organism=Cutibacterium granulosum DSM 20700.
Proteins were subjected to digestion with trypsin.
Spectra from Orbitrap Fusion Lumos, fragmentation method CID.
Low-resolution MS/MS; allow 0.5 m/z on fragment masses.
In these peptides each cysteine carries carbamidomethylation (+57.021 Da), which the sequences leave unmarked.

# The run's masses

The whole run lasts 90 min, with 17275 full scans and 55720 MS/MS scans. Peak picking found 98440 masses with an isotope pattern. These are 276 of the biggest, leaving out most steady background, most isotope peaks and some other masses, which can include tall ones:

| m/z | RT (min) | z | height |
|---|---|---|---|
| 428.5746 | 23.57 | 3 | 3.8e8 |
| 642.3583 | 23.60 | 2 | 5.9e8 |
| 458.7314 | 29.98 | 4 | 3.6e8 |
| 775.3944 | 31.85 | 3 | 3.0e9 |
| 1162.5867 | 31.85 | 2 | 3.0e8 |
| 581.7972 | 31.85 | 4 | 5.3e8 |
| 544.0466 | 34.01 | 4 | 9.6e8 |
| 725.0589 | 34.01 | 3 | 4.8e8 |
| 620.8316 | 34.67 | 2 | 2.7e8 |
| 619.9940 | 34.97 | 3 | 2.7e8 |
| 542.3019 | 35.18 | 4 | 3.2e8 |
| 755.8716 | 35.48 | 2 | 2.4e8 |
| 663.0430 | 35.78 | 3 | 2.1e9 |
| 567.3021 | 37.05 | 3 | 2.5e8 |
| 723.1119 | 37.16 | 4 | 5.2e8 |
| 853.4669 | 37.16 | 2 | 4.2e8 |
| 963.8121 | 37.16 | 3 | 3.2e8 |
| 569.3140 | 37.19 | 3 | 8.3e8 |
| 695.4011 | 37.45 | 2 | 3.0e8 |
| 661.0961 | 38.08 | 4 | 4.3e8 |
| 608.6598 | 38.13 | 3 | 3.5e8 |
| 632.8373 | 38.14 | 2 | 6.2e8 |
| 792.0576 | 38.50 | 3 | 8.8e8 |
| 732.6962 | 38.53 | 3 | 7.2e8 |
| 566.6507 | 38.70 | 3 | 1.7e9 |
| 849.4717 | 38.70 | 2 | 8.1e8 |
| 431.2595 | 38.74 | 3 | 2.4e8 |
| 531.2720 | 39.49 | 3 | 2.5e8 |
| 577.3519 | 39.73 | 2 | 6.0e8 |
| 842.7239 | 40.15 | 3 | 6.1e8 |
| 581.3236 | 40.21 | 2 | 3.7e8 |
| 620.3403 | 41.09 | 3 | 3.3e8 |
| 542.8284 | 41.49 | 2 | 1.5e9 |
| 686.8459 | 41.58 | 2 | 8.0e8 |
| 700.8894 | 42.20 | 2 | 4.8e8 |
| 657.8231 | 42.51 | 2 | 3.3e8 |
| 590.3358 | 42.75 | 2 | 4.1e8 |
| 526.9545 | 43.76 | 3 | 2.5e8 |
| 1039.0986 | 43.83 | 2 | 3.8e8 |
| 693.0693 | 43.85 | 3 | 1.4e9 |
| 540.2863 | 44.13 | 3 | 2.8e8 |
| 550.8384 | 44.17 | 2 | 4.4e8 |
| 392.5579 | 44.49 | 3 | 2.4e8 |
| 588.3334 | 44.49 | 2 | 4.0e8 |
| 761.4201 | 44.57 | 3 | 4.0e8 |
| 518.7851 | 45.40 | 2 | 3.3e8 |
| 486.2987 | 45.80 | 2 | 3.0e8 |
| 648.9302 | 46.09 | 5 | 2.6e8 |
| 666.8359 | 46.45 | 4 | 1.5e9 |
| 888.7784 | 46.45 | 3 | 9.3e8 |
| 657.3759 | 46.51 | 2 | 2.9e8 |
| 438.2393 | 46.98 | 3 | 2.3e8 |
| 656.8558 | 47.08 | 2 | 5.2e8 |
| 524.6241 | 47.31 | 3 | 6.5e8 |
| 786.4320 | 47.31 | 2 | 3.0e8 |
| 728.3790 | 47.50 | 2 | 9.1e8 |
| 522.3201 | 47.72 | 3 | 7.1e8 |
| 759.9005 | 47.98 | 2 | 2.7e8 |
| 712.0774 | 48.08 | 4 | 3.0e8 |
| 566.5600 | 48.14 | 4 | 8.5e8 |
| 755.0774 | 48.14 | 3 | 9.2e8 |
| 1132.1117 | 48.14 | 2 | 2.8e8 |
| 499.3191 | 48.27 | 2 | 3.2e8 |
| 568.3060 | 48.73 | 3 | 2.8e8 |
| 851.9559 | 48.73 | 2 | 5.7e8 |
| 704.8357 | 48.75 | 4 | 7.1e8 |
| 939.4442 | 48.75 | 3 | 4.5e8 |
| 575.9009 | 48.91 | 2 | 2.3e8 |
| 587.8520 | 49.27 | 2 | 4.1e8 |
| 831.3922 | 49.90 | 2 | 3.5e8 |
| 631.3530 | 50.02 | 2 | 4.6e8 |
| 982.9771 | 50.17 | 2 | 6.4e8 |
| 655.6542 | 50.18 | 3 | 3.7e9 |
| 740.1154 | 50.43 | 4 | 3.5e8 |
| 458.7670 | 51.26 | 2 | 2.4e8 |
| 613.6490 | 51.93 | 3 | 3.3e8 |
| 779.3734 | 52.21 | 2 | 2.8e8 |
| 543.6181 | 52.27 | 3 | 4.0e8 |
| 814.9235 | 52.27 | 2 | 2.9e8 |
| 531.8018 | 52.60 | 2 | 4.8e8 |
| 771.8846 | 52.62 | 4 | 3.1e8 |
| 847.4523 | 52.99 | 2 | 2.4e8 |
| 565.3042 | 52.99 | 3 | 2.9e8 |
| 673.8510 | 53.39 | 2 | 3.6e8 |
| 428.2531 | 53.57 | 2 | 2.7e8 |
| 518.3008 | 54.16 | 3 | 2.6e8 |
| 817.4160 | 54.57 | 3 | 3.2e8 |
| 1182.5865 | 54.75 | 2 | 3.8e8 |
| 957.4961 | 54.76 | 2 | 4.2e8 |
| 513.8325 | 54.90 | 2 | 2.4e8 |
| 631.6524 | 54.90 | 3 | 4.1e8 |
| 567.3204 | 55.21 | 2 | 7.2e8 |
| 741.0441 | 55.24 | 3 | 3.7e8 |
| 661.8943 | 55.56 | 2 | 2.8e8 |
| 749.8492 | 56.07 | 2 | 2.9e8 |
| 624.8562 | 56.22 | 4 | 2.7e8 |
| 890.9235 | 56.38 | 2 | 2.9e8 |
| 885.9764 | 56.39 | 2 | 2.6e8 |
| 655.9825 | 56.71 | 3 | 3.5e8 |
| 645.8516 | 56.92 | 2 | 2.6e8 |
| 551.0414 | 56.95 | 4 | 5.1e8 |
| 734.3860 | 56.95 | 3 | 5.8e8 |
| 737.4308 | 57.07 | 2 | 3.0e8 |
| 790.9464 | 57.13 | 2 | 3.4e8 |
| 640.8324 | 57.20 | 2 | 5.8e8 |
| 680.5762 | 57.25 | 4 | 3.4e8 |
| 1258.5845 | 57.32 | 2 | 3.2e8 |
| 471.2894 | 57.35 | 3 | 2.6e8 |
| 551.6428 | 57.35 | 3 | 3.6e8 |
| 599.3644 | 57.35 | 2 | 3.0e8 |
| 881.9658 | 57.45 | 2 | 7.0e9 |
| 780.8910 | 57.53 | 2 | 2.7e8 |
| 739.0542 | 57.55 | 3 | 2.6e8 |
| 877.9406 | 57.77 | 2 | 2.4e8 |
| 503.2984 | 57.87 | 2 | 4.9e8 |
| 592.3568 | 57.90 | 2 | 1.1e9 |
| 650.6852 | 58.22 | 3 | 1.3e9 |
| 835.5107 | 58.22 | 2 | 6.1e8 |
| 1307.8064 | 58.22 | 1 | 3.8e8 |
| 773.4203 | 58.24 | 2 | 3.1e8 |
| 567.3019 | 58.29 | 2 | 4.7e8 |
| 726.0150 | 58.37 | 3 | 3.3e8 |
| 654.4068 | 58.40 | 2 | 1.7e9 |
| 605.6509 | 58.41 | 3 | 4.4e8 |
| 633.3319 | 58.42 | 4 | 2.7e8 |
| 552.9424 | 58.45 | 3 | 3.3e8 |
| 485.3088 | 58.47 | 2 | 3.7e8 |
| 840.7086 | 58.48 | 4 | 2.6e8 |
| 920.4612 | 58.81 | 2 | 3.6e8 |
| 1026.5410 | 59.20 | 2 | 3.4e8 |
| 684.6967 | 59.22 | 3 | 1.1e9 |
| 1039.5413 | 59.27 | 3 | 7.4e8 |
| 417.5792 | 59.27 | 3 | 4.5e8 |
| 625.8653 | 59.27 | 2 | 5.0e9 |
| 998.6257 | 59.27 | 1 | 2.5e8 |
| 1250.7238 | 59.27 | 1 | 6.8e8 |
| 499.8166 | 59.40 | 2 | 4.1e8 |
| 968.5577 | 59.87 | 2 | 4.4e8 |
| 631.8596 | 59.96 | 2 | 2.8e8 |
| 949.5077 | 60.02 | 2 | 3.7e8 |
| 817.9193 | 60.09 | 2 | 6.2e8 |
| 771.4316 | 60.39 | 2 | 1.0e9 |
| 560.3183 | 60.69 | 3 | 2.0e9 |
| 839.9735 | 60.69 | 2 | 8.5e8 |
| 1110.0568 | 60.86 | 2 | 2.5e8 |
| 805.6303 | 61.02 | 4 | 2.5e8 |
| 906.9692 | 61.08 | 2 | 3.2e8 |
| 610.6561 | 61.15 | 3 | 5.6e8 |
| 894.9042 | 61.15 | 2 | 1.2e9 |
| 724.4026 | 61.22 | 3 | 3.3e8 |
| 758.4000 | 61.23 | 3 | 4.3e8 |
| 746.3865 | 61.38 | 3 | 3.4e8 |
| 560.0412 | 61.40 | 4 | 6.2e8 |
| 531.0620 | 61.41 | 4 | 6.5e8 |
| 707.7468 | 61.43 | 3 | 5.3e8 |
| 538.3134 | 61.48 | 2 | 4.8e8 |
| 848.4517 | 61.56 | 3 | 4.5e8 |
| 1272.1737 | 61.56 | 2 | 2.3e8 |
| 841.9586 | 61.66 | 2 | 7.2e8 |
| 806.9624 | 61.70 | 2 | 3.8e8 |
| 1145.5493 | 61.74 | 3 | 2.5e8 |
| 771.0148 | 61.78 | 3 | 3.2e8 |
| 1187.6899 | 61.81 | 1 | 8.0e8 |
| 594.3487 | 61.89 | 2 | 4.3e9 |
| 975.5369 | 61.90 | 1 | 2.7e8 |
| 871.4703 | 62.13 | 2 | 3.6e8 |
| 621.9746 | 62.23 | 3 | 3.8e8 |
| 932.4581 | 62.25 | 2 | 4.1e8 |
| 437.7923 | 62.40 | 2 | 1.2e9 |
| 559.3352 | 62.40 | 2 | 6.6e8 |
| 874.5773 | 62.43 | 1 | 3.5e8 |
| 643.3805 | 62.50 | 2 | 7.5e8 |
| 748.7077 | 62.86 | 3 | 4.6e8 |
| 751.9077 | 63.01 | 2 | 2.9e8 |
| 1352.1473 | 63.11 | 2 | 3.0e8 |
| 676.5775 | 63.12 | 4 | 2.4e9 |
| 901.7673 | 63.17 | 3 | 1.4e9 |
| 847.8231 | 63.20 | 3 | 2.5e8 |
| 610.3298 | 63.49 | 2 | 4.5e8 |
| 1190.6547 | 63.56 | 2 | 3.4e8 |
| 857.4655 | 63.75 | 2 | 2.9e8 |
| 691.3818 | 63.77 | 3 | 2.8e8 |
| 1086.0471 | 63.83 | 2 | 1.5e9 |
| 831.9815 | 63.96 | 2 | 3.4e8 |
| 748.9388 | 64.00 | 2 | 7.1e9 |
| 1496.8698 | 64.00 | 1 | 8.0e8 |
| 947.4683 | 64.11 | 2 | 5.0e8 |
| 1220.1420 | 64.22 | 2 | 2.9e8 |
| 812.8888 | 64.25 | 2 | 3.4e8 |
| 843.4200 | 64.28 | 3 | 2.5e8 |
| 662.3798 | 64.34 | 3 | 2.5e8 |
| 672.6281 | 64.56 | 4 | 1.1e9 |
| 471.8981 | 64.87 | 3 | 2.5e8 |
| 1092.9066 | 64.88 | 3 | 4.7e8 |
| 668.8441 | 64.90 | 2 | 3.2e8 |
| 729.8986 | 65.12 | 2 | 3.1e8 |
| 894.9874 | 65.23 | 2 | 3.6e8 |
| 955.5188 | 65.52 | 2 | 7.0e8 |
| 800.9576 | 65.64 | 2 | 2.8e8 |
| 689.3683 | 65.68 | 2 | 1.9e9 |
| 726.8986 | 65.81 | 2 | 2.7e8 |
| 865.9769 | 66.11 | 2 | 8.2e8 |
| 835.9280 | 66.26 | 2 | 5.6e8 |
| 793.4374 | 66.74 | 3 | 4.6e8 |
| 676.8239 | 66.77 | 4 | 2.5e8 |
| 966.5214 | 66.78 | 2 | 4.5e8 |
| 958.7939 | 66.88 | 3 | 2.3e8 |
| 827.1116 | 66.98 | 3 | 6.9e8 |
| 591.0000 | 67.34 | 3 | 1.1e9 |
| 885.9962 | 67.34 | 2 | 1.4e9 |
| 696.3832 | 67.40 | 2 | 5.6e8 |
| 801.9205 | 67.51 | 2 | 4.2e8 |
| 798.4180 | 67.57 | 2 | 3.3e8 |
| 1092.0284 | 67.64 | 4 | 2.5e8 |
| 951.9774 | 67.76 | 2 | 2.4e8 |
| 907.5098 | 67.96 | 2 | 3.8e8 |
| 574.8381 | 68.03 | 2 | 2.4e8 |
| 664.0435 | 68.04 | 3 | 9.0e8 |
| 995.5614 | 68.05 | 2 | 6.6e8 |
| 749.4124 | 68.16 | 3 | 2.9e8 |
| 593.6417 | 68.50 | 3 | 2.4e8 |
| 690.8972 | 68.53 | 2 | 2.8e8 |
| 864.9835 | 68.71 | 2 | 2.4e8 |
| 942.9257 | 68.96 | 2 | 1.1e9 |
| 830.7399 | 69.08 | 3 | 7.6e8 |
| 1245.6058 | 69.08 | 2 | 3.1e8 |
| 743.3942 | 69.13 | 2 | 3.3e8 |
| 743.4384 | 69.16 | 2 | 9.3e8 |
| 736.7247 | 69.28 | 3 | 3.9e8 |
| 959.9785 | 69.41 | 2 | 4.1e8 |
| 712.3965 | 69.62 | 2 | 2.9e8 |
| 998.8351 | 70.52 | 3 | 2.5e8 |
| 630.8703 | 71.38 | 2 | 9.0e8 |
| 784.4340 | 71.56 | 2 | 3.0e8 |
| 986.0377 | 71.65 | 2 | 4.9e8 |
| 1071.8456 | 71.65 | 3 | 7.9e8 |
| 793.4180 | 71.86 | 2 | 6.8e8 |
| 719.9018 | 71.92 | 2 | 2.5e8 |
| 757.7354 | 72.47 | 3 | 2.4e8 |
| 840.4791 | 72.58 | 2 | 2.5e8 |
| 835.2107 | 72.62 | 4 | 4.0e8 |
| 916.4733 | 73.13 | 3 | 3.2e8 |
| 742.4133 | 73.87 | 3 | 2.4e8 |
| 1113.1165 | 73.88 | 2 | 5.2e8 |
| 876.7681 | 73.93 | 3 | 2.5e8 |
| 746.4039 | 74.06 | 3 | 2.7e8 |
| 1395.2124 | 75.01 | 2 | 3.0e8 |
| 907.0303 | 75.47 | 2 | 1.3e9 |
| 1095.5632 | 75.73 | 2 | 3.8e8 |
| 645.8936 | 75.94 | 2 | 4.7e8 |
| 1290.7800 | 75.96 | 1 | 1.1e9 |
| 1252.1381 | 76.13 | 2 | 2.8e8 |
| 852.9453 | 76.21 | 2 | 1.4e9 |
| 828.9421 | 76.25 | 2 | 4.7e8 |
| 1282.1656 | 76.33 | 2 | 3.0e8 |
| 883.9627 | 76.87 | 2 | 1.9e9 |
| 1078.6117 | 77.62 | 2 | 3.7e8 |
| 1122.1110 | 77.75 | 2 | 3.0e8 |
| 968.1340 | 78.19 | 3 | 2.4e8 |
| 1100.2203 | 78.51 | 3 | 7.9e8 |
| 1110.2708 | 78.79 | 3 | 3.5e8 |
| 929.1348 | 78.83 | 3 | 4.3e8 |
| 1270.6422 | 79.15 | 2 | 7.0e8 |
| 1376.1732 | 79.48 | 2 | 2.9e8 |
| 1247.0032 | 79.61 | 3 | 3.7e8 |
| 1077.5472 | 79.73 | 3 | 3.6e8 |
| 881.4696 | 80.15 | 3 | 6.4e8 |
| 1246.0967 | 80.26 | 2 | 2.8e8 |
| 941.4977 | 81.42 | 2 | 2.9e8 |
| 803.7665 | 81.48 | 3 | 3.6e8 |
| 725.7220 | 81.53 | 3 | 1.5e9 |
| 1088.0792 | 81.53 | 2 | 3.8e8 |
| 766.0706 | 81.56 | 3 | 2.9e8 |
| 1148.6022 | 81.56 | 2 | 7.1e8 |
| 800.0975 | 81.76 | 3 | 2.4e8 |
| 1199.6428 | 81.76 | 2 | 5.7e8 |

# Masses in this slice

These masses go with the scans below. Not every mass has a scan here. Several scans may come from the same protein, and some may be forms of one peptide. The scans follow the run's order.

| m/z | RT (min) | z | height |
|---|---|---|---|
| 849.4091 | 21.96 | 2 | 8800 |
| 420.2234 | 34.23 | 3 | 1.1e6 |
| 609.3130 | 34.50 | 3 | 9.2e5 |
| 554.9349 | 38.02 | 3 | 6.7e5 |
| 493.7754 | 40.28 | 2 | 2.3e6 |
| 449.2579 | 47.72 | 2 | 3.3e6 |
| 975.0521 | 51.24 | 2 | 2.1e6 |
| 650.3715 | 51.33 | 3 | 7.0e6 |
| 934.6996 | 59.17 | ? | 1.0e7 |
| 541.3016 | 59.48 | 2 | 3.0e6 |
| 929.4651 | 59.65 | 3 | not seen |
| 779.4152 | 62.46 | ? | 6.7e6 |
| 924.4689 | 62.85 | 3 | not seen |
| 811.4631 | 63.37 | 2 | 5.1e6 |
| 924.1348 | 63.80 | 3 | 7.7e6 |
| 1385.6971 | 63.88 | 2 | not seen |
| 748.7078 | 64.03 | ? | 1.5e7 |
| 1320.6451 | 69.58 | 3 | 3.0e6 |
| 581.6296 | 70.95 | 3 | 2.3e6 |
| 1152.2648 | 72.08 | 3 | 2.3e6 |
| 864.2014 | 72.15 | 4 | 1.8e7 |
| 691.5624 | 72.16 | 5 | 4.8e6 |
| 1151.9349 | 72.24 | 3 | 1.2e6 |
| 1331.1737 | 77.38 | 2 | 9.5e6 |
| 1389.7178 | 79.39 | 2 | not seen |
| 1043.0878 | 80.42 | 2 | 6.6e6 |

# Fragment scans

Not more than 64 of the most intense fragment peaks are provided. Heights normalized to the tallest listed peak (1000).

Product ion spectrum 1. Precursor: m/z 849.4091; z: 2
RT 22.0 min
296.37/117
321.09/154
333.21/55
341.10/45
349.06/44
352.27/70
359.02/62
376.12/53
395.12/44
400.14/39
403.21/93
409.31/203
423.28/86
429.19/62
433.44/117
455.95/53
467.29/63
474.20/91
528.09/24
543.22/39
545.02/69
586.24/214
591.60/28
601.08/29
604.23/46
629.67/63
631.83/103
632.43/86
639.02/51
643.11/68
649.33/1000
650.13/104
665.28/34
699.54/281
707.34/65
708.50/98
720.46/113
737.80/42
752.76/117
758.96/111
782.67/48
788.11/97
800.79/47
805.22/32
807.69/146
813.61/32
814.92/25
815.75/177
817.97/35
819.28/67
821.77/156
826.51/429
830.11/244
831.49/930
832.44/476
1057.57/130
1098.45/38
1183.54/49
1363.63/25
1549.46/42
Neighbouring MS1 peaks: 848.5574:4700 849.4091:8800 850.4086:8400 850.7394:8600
ID: unassigned

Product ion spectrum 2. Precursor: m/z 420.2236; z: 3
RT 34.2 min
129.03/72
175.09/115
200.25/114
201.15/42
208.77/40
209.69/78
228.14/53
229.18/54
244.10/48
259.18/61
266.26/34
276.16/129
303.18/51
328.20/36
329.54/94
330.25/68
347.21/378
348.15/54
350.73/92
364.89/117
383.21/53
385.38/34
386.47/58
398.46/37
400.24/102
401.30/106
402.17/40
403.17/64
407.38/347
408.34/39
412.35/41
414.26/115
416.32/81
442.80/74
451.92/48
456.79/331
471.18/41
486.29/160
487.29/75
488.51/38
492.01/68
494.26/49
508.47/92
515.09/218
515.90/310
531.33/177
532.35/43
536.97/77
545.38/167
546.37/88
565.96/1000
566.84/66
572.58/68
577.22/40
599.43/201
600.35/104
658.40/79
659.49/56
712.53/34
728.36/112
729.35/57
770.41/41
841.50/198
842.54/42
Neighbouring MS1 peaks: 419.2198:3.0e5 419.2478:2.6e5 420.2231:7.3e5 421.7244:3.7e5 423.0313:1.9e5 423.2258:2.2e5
ID: GADIHAYLAATR
Match confidence: very high, 99%
Close rivals: none
Labelled peaks:
175.09,y(1)
276.16,y(2)
347.21,y(3)
531.33,y(5)
383.21,y(7)++
451.92,y(8)++
508.47,y(9)++
565.96,y(10)++
129.03,b(2)
244.10,b(3)
494.26,b(5)
728.36,b(7)
364.89,b(7)++
841.50,b(8)
456.79,b(9)++
259.18,y(2)-NH3
400.24,y(4)-H2O
401.30,y(11)+++ or y(4)-NH3
414.26,prec-H2O+++
532.35,y(5) isotope
729.35,b(7) isotope
842.54,b(8) isotope

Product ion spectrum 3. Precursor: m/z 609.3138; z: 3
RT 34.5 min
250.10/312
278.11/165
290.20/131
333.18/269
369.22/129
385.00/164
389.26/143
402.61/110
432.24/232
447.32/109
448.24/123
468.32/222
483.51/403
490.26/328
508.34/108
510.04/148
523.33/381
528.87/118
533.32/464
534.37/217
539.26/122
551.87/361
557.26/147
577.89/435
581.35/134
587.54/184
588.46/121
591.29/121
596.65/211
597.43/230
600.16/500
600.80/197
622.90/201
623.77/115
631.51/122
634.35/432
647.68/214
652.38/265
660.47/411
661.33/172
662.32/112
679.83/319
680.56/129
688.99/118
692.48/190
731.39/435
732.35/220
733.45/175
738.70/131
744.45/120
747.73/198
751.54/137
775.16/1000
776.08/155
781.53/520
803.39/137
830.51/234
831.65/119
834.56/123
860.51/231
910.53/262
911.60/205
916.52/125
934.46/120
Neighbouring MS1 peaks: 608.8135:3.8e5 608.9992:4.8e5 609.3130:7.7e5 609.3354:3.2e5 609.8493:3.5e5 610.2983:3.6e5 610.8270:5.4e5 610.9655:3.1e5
ID: HTHLGAEGIEFTTVSAR
Match confidence: high, 90%
Close rivals: none
Labelled peaks:
333.18,y(3)
432.24,y(4)
533.32,y(5)
634.35,y(6)
781.53,y(7)
910.53,y(8)
803.39,b(8)
916.52,b(9)
523.33,b(10)++
688.99,b(13)-H2O++
534.37,y(5) isotope

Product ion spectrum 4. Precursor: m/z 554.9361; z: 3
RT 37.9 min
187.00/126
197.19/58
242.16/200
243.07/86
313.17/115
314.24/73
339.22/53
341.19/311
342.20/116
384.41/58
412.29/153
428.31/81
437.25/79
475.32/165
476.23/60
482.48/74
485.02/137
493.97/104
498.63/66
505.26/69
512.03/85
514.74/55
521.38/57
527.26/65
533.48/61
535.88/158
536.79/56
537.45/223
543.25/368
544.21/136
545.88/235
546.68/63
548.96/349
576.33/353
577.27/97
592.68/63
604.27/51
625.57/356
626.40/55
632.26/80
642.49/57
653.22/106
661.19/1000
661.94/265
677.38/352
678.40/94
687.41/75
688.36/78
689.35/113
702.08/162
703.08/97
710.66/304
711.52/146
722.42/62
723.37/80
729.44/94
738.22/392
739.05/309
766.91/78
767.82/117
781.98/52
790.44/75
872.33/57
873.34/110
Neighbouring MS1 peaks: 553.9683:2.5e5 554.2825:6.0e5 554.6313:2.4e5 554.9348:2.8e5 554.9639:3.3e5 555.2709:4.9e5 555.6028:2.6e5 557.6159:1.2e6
ID: QVDHTYELTTNWR
Match confidence: very high, 99%
Close rivals: none
Labelled peaks:
475.32,y(3)
576.33,y(4)
677.38,y(5)
339.22,y(5)++
790.44,y(6)
661.19,y(10)++
767.82,y(12)++
873.34,b(7)
437.25,b(7)++
493.97,b(8)++
428.31,b(7)-H2O++
548.96,prec-H2O+++
476.23,y(3) isotope
577.27,y(4) isotope
678.40,y(5) isotope

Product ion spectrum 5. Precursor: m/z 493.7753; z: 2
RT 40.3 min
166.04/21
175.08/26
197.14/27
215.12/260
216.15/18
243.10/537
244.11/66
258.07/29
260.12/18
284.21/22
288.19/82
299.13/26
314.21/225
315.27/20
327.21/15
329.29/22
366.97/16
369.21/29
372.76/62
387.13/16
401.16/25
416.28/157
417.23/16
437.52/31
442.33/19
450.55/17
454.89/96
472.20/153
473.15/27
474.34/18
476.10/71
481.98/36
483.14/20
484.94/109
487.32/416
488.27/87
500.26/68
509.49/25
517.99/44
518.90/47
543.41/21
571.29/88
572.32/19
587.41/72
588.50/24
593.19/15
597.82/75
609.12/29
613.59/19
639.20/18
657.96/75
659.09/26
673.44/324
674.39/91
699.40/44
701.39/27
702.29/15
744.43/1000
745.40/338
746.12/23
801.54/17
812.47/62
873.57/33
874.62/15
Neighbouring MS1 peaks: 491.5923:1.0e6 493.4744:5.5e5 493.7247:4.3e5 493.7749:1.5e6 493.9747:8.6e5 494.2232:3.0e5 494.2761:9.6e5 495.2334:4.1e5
ID: LEAWAQIR
Match confidence: very high, 99%
Close rivals: none
Labelled peaks:
175.08,y(1)
288.19,y(2)
416.28,y(3)
487.32,y(4)
673.44,y(5)
744.43,y(6)
372.76,y(6)++
873.57,y(7)
243.10,b(2)
314.21,b(3)
500.26,b(4)
571.29,b(5)
699.40,b(6)
812.47,b(7)
215.12,a(2)
472.20,a(4)
484.94,prec-H2O++
417.23,y(3) isotope
488.27,y(4) isotope
572.32,b(5) isotope
674.39,y(5) isotope
745.40,y(6) isotope
874.62,y(7) isotope

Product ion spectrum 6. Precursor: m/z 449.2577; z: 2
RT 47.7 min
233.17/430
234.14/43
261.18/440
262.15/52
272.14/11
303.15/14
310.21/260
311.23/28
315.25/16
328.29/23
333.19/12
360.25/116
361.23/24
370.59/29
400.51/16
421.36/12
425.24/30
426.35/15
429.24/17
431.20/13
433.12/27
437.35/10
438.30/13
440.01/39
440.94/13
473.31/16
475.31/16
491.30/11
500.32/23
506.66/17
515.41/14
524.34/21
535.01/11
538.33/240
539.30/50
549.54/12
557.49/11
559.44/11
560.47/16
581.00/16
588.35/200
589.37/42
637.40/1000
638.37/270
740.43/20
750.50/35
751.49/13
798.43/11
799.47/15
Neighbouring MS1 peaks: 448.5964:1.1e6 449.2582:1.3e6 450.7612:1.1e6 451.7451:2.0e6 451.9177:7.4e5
ID: FLVIDYK
Match confidence: very high, 99%
Close rivals: none
Labelled peaks:
310.21,y(2)
425.24,y(3)
538.33,y(4)
637.40,y(5)
750.50,y(6)
261.18,b(2)
360.25,b(3)
588.35,b(5)
233.17,a(2)
361.23,b(3) isotope
539.30,y(4) isotope
589.37,b(5) isotope
638.37,y(5) isotope

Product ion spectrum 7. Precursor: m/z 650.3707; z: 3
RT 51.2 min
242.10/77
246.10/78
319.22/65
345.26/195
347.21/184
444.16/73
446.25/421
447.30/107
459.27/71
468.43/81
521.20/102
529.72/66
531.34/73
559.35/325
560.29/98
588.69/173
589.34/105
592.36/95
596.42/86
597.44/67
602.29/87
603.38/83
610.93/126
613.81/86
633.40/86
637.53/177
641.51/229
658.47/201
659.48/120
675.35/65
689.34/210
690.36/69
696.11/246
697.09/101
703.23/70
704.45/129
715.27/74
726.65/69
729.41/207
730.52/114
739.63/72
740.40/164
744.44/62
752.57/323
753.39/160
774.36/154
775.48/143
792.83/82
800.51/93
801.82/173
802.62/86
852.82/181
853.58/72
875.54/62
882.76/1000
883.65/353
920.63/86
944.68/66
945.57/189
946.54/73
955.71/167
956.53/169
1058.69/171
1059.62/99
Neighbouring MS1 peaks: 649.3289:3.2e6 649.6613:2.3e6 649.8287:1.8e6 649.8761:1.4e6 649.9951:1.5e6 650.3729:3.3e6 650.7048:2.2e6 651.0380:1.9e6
ID: GQPSRPLQAGDIAVLVTAR
Match confidence: very high, 99%
Close rivals: none
Labelled peaks:
246.10,y(2)
347.21,y(3)
446.25,y(4)
559.35,y(5)
658.47,y(6)
729.41,y(7)
882.76,y(17)++
468.43,b(9)++
610.93,b(12)++
696.11,b(14)++
752.57,b(15)++
801.82,b(16)++
852.82,b(17)++
459.27,b(9)-H2O++
637.53,b(13)-H2O++
447.30,y(4) isotope
560.29,y(5) isotope
730.52,y(7) isotope

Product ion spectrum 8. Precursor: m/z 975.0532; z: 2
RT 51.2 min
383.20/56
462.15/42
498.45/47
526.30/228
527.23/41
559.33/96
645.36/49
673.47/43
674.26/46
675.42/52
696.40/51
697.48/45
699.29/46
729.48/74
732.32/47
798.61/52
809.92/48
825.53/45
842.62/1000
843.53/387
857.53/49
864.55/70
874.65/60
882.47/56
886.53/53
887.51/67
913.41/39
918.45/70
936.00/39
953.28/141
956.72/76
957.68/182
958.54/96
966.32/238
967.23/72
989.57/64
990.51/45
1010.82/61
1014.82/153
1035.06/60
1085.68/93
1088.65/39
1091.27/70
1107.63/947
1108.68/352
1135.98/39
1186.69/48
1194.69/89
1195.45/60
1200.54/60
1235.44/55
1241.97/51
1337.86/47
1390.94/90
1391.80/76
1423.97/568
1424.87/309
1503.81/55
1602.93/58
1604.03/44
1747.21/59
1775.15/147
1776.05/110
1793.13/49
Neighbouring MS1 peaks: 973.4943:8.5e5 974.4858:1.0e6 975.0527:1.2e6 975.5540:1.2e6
ID: GQPSRPLQAGDIAVLVTAR
Match confidence: very high, 99%
Close rivals: none
Labelled peaks:
559.33,y(5)
729.48,y(7)
842.62,y(8)
957.68,y(9)
1014.82,y(10)
1085.68,y(11)
1423.97,y(14)
526.30,b(5)
864.55,b(8)
1107.63,b(11)
1390.94,b(14)
1503.81,b(15)
1602.93,b(16)
1775.15,b(18)
918.45,b(9)-NH3
498.45,a(5)
966.32,prec-H2O++
527.23,b(5) isotope
843.53,y(8) isotope
958.54,y(9) isotope
1108.68,b(11) isotope
1391.80,b(14) isotope
1424.87,y(14) isotope
1604.03,b(16) isotope
1776.05,b(18) isotope

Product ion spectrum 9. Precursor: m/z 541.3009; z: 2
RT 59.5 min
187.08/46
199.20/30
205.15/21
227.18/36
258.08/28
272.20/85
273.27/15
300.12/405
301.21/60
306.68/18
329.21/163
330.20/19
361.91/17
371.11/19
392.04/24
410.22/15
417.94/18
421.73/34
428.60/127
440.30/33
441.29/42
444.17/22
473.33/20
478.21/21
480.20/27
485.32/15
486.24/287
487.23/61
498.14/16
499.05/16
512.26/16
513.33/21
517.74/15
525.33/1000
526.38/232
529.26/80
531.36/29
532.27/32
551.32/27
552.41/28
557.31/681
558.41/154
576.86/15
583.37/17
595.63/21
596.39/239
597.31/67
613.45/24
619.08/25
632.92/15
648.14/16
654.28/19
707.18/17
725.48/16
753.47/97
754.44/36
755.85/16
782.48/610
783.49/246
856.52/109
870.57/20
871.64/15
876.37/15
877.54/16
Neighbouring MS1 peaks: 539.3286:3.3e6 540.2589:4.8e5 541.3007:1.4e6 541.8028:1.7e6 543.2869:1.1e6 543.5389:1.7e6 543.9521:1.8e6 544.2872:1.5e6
ID: LWWAPVPGR
Match confidence: very high, 99%
Close rivals: none
Labelled peaks:
329.21,y(3)
525.33,y(5)
596.39,y(6)
782.48,y(7)
300.12,b(2)
486.24,b(3)
557.31,b(4)
753.47,b(6)
272.20,a(2)
529.26,a(4)
487.23,b(3) isotope
526.38,y(5) isotope
558.41,b(4) isotope
597.31,y(6) isotope
754.44,b(6) isotope
783.49,y(7) isotope

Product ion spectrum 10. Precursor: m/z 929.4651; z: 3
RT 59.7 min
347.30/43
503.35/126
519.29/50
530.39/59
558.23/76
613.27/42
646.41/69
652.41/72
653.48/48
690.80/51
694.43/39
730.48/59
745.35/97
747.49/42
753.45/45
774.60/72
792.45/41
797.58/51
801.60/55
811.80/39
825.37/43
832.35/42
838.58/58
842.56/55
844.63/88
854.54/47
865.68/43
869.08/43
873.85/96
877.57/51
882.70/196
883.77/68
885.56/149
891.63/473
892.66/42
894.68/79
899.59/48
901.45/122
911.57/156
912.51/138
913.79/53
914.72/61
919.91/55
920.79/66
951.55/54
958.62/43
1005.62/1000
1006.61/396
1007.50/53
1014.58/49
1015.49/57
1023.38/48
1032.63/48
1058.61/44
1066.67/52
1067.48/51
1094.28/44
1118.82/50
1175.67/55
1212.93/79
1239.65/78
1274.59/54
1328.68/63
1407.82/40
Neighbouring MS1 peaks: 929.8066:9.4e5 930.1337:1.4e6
ID: GVHILQM(ox)N(deam)GSANPTSSGIPYVGEITAR
Match confidence: moderate, 65%
Close rivals: GVHILQM(ox)NGSAN(deam)PTSSGIPYVGEITAR (very low, 15%); GVHILQ(deam)M(ox)NGSANPTSSGIPYVGEITAR (very low, 5%)
Labelled peaks (best match):
347.30,y(3)
646.41,y(6)
745.35,y(7)
1005.62,y(9)
1118.82,y(10)
1175.67,y(11)
774.60,y(15)++
1239.65,b(12)
891.63,b(18)++
901.45,y(18)-H2O++
882.70,b(18)-H2O++
503.35,y(9)++ or b(5)-NH3
1006.61,y(9) isotope

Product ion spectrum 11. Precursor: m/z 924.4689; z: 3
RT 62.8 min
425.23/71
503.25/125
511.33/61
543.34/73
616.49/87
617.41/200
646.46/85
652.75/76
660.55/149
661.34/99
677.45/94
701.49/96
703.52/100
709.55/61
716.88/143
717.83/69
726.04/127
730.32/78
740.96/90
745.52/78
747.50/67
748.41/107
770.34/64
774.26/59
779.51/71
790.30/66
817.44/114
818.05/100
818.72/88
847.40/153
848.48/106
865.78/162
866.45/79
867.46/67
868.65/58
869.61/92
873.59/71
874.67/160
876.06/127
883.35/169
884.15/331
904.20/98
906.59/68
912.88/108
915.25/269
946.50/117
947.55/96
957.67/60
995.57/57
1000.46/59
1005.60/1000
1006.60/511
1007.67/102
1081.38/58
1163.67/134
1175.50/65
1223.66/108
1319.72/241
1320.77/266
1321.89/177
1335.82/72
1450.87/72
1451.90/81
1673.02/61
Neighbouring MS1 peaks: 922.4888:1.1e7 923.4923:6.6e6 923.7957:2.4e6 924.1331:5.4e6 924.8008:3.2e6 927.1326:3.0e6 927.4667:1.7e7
ID: GVHILQMN(deam)GSANPTSSGIPYVGEITAR isolated at M+1
Match confidence: low, 55%
Close rivals: GVHILQMNGSAN(deam)PTSSGIPYVGEITAR isolated at M+1 (very low, 25%); another sequence or form (very low, 20%)
Labelled peaks (best match):
646.46,y(6)
745.52,y(7)
1005.60,y(9)
1175.50,y(11)
1450.87,y(14)
726.04,y(14)++
779.51,b(7)
1223.66,b(12)
1320.77,b(13)
883.35,b(18)++
716.88,y(14)-H2O++
818.05,b(17)-H2O++
874.67,b(18)-H2O++
1006.60,y(9) isotope
1321.89,b(13) isotope
1451.90,y(14) isotope

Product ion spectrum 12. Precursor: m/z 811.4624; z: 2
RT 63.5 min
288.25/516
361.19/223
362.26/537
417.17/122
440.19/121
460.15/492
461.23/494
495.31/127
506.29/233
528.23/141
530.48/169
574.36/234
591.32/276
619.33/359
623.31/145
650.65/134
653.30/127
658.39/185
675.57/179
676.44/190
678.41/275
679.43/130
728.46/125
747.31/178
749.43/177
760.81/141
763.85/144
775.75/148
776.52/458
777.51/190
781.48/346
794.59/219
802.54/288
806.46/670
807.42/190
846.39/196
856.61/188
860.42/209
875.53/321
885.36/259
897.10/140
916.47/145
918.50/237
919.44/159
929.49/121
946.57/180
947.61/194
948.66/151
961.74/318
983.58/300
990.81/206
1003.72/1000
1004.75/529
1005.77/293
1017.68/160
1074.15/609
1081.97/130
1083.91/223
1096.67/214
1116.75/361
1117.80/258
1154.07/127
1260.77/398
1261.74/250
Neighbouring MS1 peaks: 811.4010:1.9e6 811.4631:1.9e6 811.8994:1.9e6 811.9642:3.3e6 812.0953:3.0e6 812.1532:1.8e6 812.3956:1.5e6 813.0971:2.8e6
ID: IYASAIGAVTTLVSQK
Match confidence: very high, 99%
Close rivals: none
Labelled peaks:
362.26,y(3)
461.23,y(4)
574.36,y(5)
675.57,y(6)
776.52,y(7)
875.53,y(8)
946.57,y(9)
1003.72,y(10)
1116.75,y(11)
506.29,b(5)
619.33,b(6)
676.44,b(7)
747.31,b(8)
846.39,b(9)
947.61,b(10)
1260.77,b(13)
417.17,b(4)-H2O
591.32,a(6)
658.39,b(7)-H2O or y(6)-NH3
929.49,b(10)-H2O or y(9)-NH3
802.54,prec-H2O++
777.51,y(7) isotope
948.66,b(10) isotope
1004.75,y(10) isotope
1117.80,y(11) isotope
1261.74,b(13) isotope

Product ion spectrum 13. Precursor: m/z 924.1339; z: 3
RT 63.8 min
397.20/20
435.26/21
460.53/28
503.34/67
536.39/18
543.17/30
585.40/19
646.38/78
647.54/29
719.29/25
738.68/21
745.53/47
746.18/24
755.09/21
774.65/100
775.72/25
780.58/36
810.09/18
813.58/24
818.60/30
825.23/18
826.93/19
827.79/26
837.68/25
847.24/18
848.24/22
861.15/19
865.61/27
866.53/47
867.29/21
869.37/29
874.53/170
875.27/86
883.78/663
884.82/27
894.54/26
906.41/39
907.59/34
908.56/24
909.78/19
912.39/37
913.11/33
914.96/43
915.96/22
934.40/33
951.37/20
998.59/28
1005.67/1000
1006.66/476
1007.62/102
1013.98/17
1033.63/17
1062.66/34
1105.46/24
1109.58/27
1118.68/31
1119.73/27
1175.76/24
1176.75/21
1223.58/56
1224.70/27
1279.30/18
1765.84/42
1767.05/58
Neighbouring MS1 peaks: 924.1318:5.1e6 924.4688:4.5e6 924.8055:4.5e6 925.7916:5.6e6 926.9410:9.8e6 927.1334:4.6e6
ID: GVHILQMN(deam)GSANPTSSGIPYVGEITAR
Match confidence: moderate, 70%
Close rivals: GVHILQ(deam)MNGSANPTSSGIPYVGEITAR (very low, 25%)
Labelled peaks (best match):
646.38,y(6)
745.53,y(7)
1005.67,y(9)
1118.68,y(10)
1175.76,y(11)
774.65,y(15)++
894.54,b(8)
1109.58,b(11)
1223.58,b(12)
755.09,b(15)++
1765.84,b(18)
883.78,b(18)++
934.40,b(9)-NH3
874.53,b(18)-H2O++
875.27,b(18)-NH3++
647.54,y(6) isotope
1006.66,y(9) isotope
1119.73,y(10) isotope
1176.75,y(11) isotope
1224.70,b(12) isotope

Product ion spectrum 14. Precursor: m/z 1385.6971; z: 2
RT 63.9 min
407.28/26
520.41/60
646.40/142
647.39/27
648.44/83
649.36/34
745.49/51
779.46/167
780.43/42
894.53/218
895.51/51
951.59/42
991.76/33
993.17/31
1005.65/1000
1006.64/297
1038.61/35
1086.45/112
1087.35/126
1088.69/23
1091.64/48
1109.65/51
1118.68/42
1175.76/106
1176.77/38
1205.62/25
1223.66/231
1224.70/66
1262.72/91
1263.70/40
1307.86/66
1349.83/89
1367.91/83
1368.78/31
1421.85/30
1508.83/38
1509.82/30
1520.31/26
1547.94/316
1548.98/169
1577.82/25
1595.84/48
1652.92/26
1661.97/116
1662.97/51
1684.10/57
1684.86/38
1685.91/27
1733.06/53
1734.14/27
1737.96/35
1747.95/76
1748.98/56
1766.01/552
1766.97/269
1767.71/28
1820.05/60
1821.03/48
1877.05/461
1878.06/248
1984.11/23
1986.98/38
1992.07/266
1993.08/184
ID: GVHILQMN(deam)GSANPTSSGIPYVGEITAR
Match confidence: very high, 98%
Close rivals: none
Labelled peaks:
646.40,y(6)
745.49,y(7)
1005.65,y(9)
1118.68,y(10)
1175.76,y(11)
1262.72,y(12)
1349.83,y(13)
1547.94,y(15)
1661.97,y(16)
1733.06,y(17)
1820.05,y(18)
1877.05,y(19)
1992.07,y(20)
1307.86,y(25)++
407.28,b(4)
520.41,b(5)
648.44,b(6)
779.46,b(7)
894.53,b(8)
951.59,b(9)
1038.61,b(10)
1109.65,b(11)
1223.66,b(12)
1421.85,b(14)
1508.83,b(15)
1595.84,b(16)
1652.92,b(17)
1766.01,b(18)
1091.64,b(11)-H2O
1205.62,b(12)-H2O
1577.82,b(16)-H2O
1747.95,b(18)-H2O
1737.96,a(18)
647.39,y(6) isotope
649.36,b(6) isotope
780.43,b(7) isotope
895.51,b(8) isotope
1006.64,y(9) isotope
1176.77,y(11) isotope
1224.70,b(12) isotope
1263.70,y(12) isotope
1509.82,b(15) isotope
1548.98,y(15) isotope
1662.97,y(16) isotope
1734.14,y(17) isotope
1766.97,b(18) isotope
1821.03,y(18) isotope
1878.06,y(19) isotope
1993.08,y(20) isotope

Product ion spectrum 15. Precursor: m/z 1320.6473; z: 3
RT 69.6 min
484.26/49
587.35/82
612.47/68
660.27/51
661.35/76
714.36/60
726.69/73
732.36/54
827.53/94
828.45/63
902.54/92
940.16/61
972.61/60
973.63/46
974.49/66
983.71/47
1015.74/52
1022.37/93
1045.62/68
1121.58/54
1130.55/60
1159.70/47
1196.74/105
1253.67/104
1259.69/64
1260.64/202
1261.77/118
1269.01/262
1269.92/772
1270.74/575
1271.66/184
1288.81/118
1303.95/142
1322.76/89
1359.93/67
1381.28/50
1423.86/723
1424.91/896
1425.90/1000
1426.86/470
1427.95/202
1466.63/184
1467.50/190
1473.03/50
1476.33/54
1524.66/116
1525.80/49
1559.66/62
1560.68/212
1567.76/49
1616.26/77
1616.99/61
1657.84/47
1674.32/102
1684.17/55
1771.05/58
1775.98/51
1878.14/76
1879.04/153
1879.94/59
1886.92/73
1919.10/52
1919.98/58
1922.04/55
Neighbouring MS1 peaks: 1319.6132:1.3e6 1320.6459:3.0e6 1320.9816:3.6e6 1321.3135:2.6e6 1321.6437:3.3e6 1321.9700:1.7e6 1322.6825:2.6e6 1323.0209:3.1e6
ID: no confident match

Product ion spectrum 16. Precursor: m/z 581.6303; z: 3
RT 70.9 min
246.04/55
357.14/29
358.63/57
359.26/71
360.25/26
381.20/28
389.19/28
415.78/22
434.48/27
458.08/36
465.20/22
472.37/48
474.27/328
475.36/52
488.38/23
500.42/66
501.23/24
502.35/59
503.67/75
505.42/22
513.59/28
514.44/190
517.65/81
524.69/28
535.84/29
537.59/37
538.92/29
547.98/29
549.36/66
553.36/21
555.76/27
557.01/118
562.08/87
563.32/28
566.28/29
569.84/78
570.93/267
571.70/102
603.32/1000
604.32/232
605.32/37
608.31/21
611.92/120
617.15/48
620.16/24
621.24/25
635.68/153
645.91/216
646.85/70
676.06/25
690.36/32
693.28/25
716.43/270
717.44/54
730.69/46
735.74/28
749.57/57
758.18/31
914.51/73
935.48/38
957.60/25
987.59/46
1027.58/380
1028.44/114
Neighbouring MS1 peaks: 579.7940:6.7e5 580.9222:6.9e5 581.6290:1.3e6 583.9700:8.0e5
ID: AGGLHTFDDLIEDLAR
Match confidence: very high, 99%
Close rivals: none
Labelled peaks:
359.26,y(3)
474.27,y(4)
603.32,y(5)
716.43,y(6)
914.51,b(9)
1027.58,b(10)
514.44,b(10)++
570.93,b(11)++
635.68,b(12)++
562.08,b(11)-H2O++
475.36,y(4) isotope
604.32,y(5) isotope
717.44,y(6) isotope
1028.44,b(10) isotope

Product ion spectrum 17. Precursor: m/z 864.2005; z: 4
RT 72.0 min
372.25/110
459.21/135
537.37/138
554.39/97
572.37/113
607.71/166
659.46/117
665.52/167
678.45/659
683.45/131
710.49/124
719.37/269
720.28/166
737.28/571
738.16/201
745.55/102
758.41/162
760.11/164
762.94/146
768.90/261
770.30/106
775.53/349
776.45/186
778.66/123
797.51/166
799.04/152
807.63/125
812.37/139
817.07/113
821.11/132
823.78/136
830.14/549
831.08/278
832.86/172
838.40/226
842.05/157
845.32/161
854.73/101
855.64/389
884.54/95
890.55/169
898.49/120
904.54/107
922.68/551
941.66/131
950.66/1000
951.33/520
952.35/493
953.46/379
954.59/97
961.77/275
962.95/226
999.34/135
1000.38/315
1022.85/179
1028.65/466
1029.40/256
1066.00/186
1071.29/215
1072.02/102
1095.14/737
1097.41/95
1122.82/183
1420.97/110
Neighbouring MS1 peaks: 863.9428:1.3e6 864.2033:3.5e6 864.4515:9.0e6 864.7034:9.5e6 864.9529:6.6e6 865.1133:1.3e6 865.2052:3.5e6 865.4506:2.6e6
ID: TAAQSLTDAVHDGSTVGIAWGTTLDAVAHHIIPK
Match confidence: high, 90%
Close rivals: none
Labelled peaks:
737.28,y(14)++
830.14,y(15)++
950.66,y(18)++
1000.38,y(19)++
1122.82,y(22)++
961.77,y(28)+++
1028.65,y(30)+++
372.25,b(4)
459.21,b(5)
572.37,b(6)
898.49,b(19)++
554.39,b(6)-H2O
770.30,b(8)-H2O
797.51,y(7)-H2O or b(17)-H2O++

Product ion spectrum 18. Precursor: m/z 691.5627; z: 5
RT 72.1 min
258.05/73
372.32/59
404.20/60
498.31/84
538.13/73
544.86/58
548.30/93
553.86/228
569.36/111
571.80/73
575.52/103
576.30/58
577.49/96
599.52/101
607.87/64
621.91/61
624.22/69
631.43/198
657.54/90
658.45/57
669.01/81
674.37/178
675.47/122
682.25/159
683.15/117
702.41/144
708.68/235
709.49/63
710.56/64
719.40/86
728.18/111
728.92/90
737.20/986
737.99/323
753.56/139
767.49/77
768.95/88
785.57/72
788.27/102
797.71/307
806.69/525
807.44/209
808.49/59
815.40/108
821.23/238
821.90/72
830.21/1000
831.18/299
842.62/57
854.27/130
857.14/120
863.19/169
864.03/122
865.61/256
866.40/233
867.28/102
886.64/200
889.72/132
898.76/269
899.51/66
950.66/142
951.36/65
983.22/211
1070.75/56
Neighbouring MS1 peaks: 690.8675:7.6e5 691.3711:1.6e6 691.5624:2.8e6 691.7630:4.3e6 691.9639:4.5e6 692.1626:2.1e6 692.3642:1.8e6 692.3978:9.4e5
Same neutral mass as scan 17, at another charge and at about the same time. The peaks in common include that scan's b(4), b(19)++, y(14)++, y(15)++ and y(18)++.
ID: TAAQSLTDAVHDGSTVGIAWGTTLDAVAHHIIPK
Match confidence: high, 90%
Close rivals: none
Labelled peaks:
815.40,y(7)
708.68,y(13)++
737.20,y(14)++
830.21,y(15)++
865.61,y(16)++
950.66,y(18)++
372.32,b(4)
788.27,b(8)
548.30,b(11)++
806.69,b(17)++
863.19,b(18)++
898.76,b(19)++
1070.75,b(22)++
797.71,b(17)-H2O++ or y(7)-H2O
889.72,y(26)+++ or b(19)-H2O++

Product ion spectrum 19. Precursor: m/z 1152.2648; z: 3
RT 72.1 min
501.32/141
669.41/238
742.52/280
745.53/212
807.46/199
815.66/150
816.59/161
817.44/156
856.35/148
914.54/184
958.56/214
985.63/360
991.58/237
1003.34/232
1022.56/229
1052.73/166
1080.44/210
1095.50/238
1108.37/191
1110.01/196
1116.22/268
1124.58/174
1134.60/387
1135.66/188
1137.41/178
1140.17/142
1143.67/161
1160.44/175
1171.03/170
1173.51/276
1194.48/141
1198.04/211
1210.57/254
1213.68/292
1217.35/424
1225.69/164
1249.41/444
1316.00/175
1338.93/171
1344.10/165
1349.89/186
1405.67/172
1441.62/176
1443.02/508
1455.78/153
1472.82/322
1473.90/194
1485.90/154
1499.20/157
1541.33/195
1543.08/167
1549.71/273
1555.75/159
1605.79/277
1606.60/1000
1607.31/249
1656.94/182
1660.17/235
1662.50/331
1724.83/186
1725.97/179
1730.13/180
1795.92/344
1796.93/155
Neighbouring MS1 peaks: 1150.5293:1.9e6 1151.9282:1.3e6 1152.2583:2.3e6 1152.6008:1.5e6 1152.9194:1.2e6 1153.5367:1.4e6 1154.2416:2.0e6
ID: TAAQSLTDAVHDGSTVGIAWGTTLDAVAHHIIPK isolated at M+1
Match confidence: high, 90%
Close rivals: none
Labelled peaks:
914.54,y(8)
985.63,y(9)
1213.68,y(11)
1472.82,y(14)
1441.62,y(28)++
958.56,b(10)
1095.50,b(11)
1210.57,b(12)
1724.83,b(18)
1795.92,b(19)
1455.78,y(14)-NH3 or b(15)
1605.79,y(31)++ or b(32)++
1473.90,y(14) isotope
1725.97,b(18) isotope
1796.93,b(19) isotope

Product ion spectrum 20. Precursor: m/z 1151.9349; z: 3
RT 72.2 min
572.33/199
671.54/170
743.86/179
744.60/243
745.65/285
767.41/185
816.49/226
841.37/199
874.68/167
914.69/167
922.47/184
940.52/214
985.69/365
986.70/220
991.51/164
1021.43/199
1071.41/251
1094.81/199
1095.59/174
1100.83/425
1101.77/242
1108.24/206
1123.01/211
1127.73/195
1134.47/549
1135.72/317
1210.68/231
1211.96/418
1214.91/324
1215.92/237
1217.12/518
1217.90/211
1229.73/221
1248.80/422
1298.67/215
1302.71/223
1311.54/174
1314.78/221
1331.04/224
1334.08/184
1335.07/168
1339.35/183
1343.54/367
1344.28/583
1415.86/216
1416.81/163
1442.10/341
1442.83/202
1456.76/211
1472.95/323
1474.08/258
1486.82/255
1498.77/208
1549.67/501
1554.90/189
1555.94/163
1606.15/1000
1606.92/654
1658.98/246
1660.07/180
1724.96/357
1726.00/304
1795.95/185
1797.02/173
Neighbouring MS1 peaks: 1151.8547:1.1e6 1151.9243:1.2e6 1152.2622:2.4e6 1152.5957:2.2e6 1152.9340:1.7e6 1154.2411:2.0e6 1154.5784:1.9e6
ID: TAAQSLTDAVHDGSTVGIAWGTTLDAVAHHIIPK
Match confidence: very high, 99%
Close rivals: none
Labelled peaks:
744.60,y(6)
914.69,y(8)
985.69,y(9)
1100.83,y(10)
1314.78,y(12)
1415.86,y(13)
1472.95,y(14)
1658.98,y(15)
1123.01,y(22)++
1248.80,y(24)++
1298.67,y(25)++
1334.08,y(26)++
1442.10,y(28)++
1498.77,y(29)++
572.33,b(6)
1210.68,b(12)
1554.90,b(16)
1724.96,b(18)
1795.95,b(19)
1549.67,b(31)++
940.52,b(10)-H2O
1606.15,y(31)++ or b(32)++
986.70,y(9) isotope
1101.77,y(10) isotope
1416.81,y(13) isotope
1474.08,y(14) isotope
1555.94,b(16) isotope
1660.07,y(15) isotope
1726.00,b(18) isotope
1797.02,b(19) isotope

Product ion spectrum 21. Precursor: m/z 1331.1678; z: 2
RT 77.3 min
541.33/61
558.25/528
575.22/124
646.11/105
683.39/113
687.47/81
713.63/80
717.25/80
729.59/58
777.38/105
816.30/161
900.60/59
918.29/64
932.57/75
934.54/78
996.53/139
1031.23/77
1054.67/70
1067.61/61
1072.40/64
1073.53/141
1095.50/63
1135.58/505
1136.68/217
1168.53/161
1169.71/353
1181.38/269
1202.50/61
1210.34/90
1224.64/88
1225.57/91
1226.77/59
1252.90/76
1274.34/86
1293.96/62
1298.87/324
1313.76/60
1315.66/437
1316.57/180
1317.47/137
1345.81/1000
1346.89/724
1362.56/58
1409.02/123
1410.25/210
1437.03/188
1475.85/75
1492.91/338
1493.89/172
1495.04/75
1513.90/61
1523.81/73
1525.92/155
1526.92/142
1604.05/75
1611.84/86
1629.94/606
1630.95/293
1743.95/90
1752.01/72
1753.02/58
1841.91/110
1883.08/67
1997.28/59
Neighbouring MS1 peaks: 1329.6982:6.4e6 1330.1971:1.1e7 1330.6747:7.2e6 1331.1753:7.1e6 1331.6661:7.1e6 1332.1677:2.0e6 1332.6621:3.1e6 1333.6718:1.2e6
ID: IADAFDADVIHFPIPAFFDNPATR isolated at M+1
Match confidence: high, 90%
Close rivals: none
Labelled peaks:
558.25,y(5)
1135.58,y(10)
1345.81,y(12)
1492.91,y(13)
1629.94,y(14)
1841.91,y(16)
1072.40,y(19)++
1181.38,y(21)++
1274.34,y(23)++
918.29,b(9)
1168.53,b(11)
1315.66,b(12)
1525.92,b(14)
541.33,y(5)-NH3
1475.85,y(13)-NH3
1611.84,y(14)-H2O
900.60,b(9)-H2O
1136.68,y(10) isotope
1316.57,b(12) isotope
1346.89,y(12) isotope
1493.89,y(13) isotope
1526.92,b(14) isotope
1630.95,y(14) isotope

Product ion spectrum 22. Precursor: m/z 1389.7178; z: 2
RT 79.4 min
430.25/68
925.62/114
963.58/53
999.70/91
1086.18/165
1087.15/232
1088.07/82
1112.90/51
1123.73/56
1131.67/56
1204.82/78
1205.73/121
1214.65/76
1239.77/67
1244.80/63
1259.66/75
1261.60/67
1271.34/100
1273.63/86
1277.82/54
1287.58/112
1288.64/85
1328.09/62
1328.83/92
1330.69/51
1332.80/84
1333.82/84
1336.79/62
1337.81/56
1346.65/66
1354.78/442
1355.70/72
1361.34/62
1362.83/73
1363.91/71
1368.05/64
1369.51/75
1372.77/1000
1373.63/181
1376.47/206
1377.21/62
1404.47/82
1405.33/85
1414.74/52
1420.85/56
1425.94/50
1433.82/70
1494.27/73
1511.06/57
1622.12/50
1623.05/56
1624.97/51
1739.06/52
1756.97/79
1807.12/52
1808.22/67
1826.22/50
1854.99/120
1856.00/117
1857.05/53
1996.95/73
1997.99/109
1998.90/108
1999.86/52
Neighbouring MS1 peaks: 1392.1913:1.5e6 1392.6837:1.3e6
ID: unknown

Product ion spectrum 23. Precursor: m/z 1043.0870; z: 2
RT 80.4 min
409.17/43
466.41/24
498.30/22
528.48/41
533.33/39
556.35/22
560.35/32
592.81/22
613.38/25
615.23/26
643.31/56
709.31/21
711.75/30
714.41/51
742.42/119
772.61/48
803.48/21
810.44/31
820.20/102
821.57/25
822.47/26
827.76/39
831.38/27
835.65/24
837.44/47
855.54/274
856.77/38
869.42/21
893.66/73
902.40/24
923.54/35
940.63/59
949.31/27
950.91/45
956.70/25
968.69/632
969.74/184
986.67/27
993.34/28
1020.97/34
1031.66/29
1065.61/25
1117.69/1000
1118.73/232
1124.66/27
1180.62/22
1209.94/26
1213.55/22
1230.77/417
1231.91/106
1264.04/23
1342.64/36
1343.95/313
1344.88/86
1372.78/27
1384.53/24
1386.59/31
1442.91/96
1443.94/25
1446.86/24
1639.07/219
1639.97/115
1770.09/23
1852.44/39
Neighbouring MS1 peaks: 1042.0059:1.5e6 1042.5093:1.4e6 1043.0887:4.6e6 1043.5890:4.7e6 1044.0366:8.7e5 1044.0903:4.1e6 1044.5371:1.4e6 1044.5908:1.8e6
ID: GLEFPVVLLPDATLSWISK
Match confidence: very high, 99%
Close rivals: none
Labelled peaks:
533.33,y(4)
1117.69,y(10)
1230.77,y(11)
1343.95,y(12)
1442.91,y(13)
1639.07,y(15)
820.20,y(15)++
893.66,y(16)++
643.31,b(6)
742.42,b(7)
855.54,b(8)
968.69,b(9)
1065.61,b(10)
1180.62,b(11)
837.44,b(8)-H2O
714.41,a(7)
940.63,a(9)
969.74,b(9) isotope
1118.73,y(10) isotope
1231.91,y(11) isotope
1344.88,y(12) isotope
1443.94,y(13) isotope
1639.97,y(15) isotope

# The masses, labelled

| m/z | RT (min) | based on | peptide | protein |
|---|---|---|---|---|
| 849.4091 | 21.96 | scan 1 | unknown | - |
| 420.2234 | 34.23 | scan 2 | GADIHAYLAATR | recB |
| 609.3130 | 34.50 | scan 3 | HTHLGAEGIEFTTVSAR | recB |
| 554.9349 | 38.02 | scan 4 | QVDHTYELTTNWR | recB |
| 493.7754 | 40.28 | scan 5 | LEAWAQIR | recB |
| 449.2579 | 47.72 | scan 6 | FLVIDYK | recB |
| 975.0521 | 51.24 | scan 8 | GQPSRPLQAGDIAVLVTAR | recB |
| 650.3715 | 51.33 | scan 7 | GQPSRPLQAGDIAVLVTAR | recB |
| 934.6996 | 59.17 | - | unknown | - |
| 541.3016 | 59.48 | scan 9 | LWWAPVPGR | recB |
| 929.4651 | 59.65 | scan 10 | GVHILQM(ox)N(deam)GSANPTSSGIPYVGEITAR (site uncertain) | Transcriptional regulator (A0A9X5R133) |
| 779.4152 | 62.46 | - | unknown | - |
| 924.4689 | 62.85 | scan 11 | GVHILQMN(deam)GSANPTSSGIPYVGEITAR isolated at M+1 (uncertain) | Transcriptional regulator (A0A9X5R133), if the peptide is right |
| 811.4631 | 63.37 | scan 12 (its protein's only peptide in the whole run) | IYASAIGAVTTLVSQK | DUF4235 domain-containing protein (U1GNI8) (rests on one peptide) |
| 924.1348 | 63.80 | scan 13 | GVHILQMN(deam)GSANPTSSGIPYVGEITAR (site uncertain) | Transcriptional regulator (A0A9X5R133) |
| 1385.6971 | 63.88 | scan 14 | GVHILQMN(deam)GSANPTSSGIPYVGEITAR | Transcriptional regulator (A0A9X5R133) |
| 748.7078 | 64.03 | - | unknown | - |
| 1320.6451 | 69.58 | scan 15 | unknown | - |
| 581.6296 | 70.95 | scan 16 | AGGLHTFDDLIEDLAR | recB |
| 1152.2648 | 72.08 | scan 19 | TAAQSLTDAVHDGSTVGIAWGTTLDAVAHHIIPK isolated at M+1 | Transcriptional regulator (A0A9X5R133) |
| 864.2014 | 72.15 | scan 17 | TAAQSLTDAVHDGSTVGIAWGTTLDAVAHHIIPK | Transcriptional regulator (A0A9X5R133) |
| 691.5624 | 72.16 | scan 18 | TAAQSLTDAVHDGSTVGIAWGTTLDAVAHHIIPK | Transcriptional regulator (A0A9X5R133) |
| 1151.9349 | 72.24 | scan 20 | TAAQSLTDAVHDGSTVGIAWGTTLDAVAHHIIPK | Transcriptional regulator (A0A9X5R133) |
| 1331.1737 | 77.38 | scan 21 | IADAFDADVIHFPIPAFFDNPATR isolated at M+1 | Transcriptional regulator (A0A9X5R133) |
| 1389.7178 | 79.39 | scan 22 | unknown | - |
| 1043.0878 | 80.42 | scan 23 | GLEFPVVLLPDATLSWISK | recB |

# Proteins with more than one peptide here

- Scans 2, 3, 4, 5, 6, 7, 8, 9, 16 and 23: 9 peptides of RecBCD enzyme subunit RecB (recB, U1GID2). These scans cover residues 224-239, 302-326, 341-357, 422-440, 621-639, 683-690, 714-722 and 1009-1015 of its 1123 residues.
- Scans 10, 13, 14, 17, 18, 19, 20 and 21: 3 peptides of Transcriptional regulator (L860_06855, A0A9X5R133). These scans cover residues 96-129 and 133-183 of its 315 residues. Scan 11 may belong here too.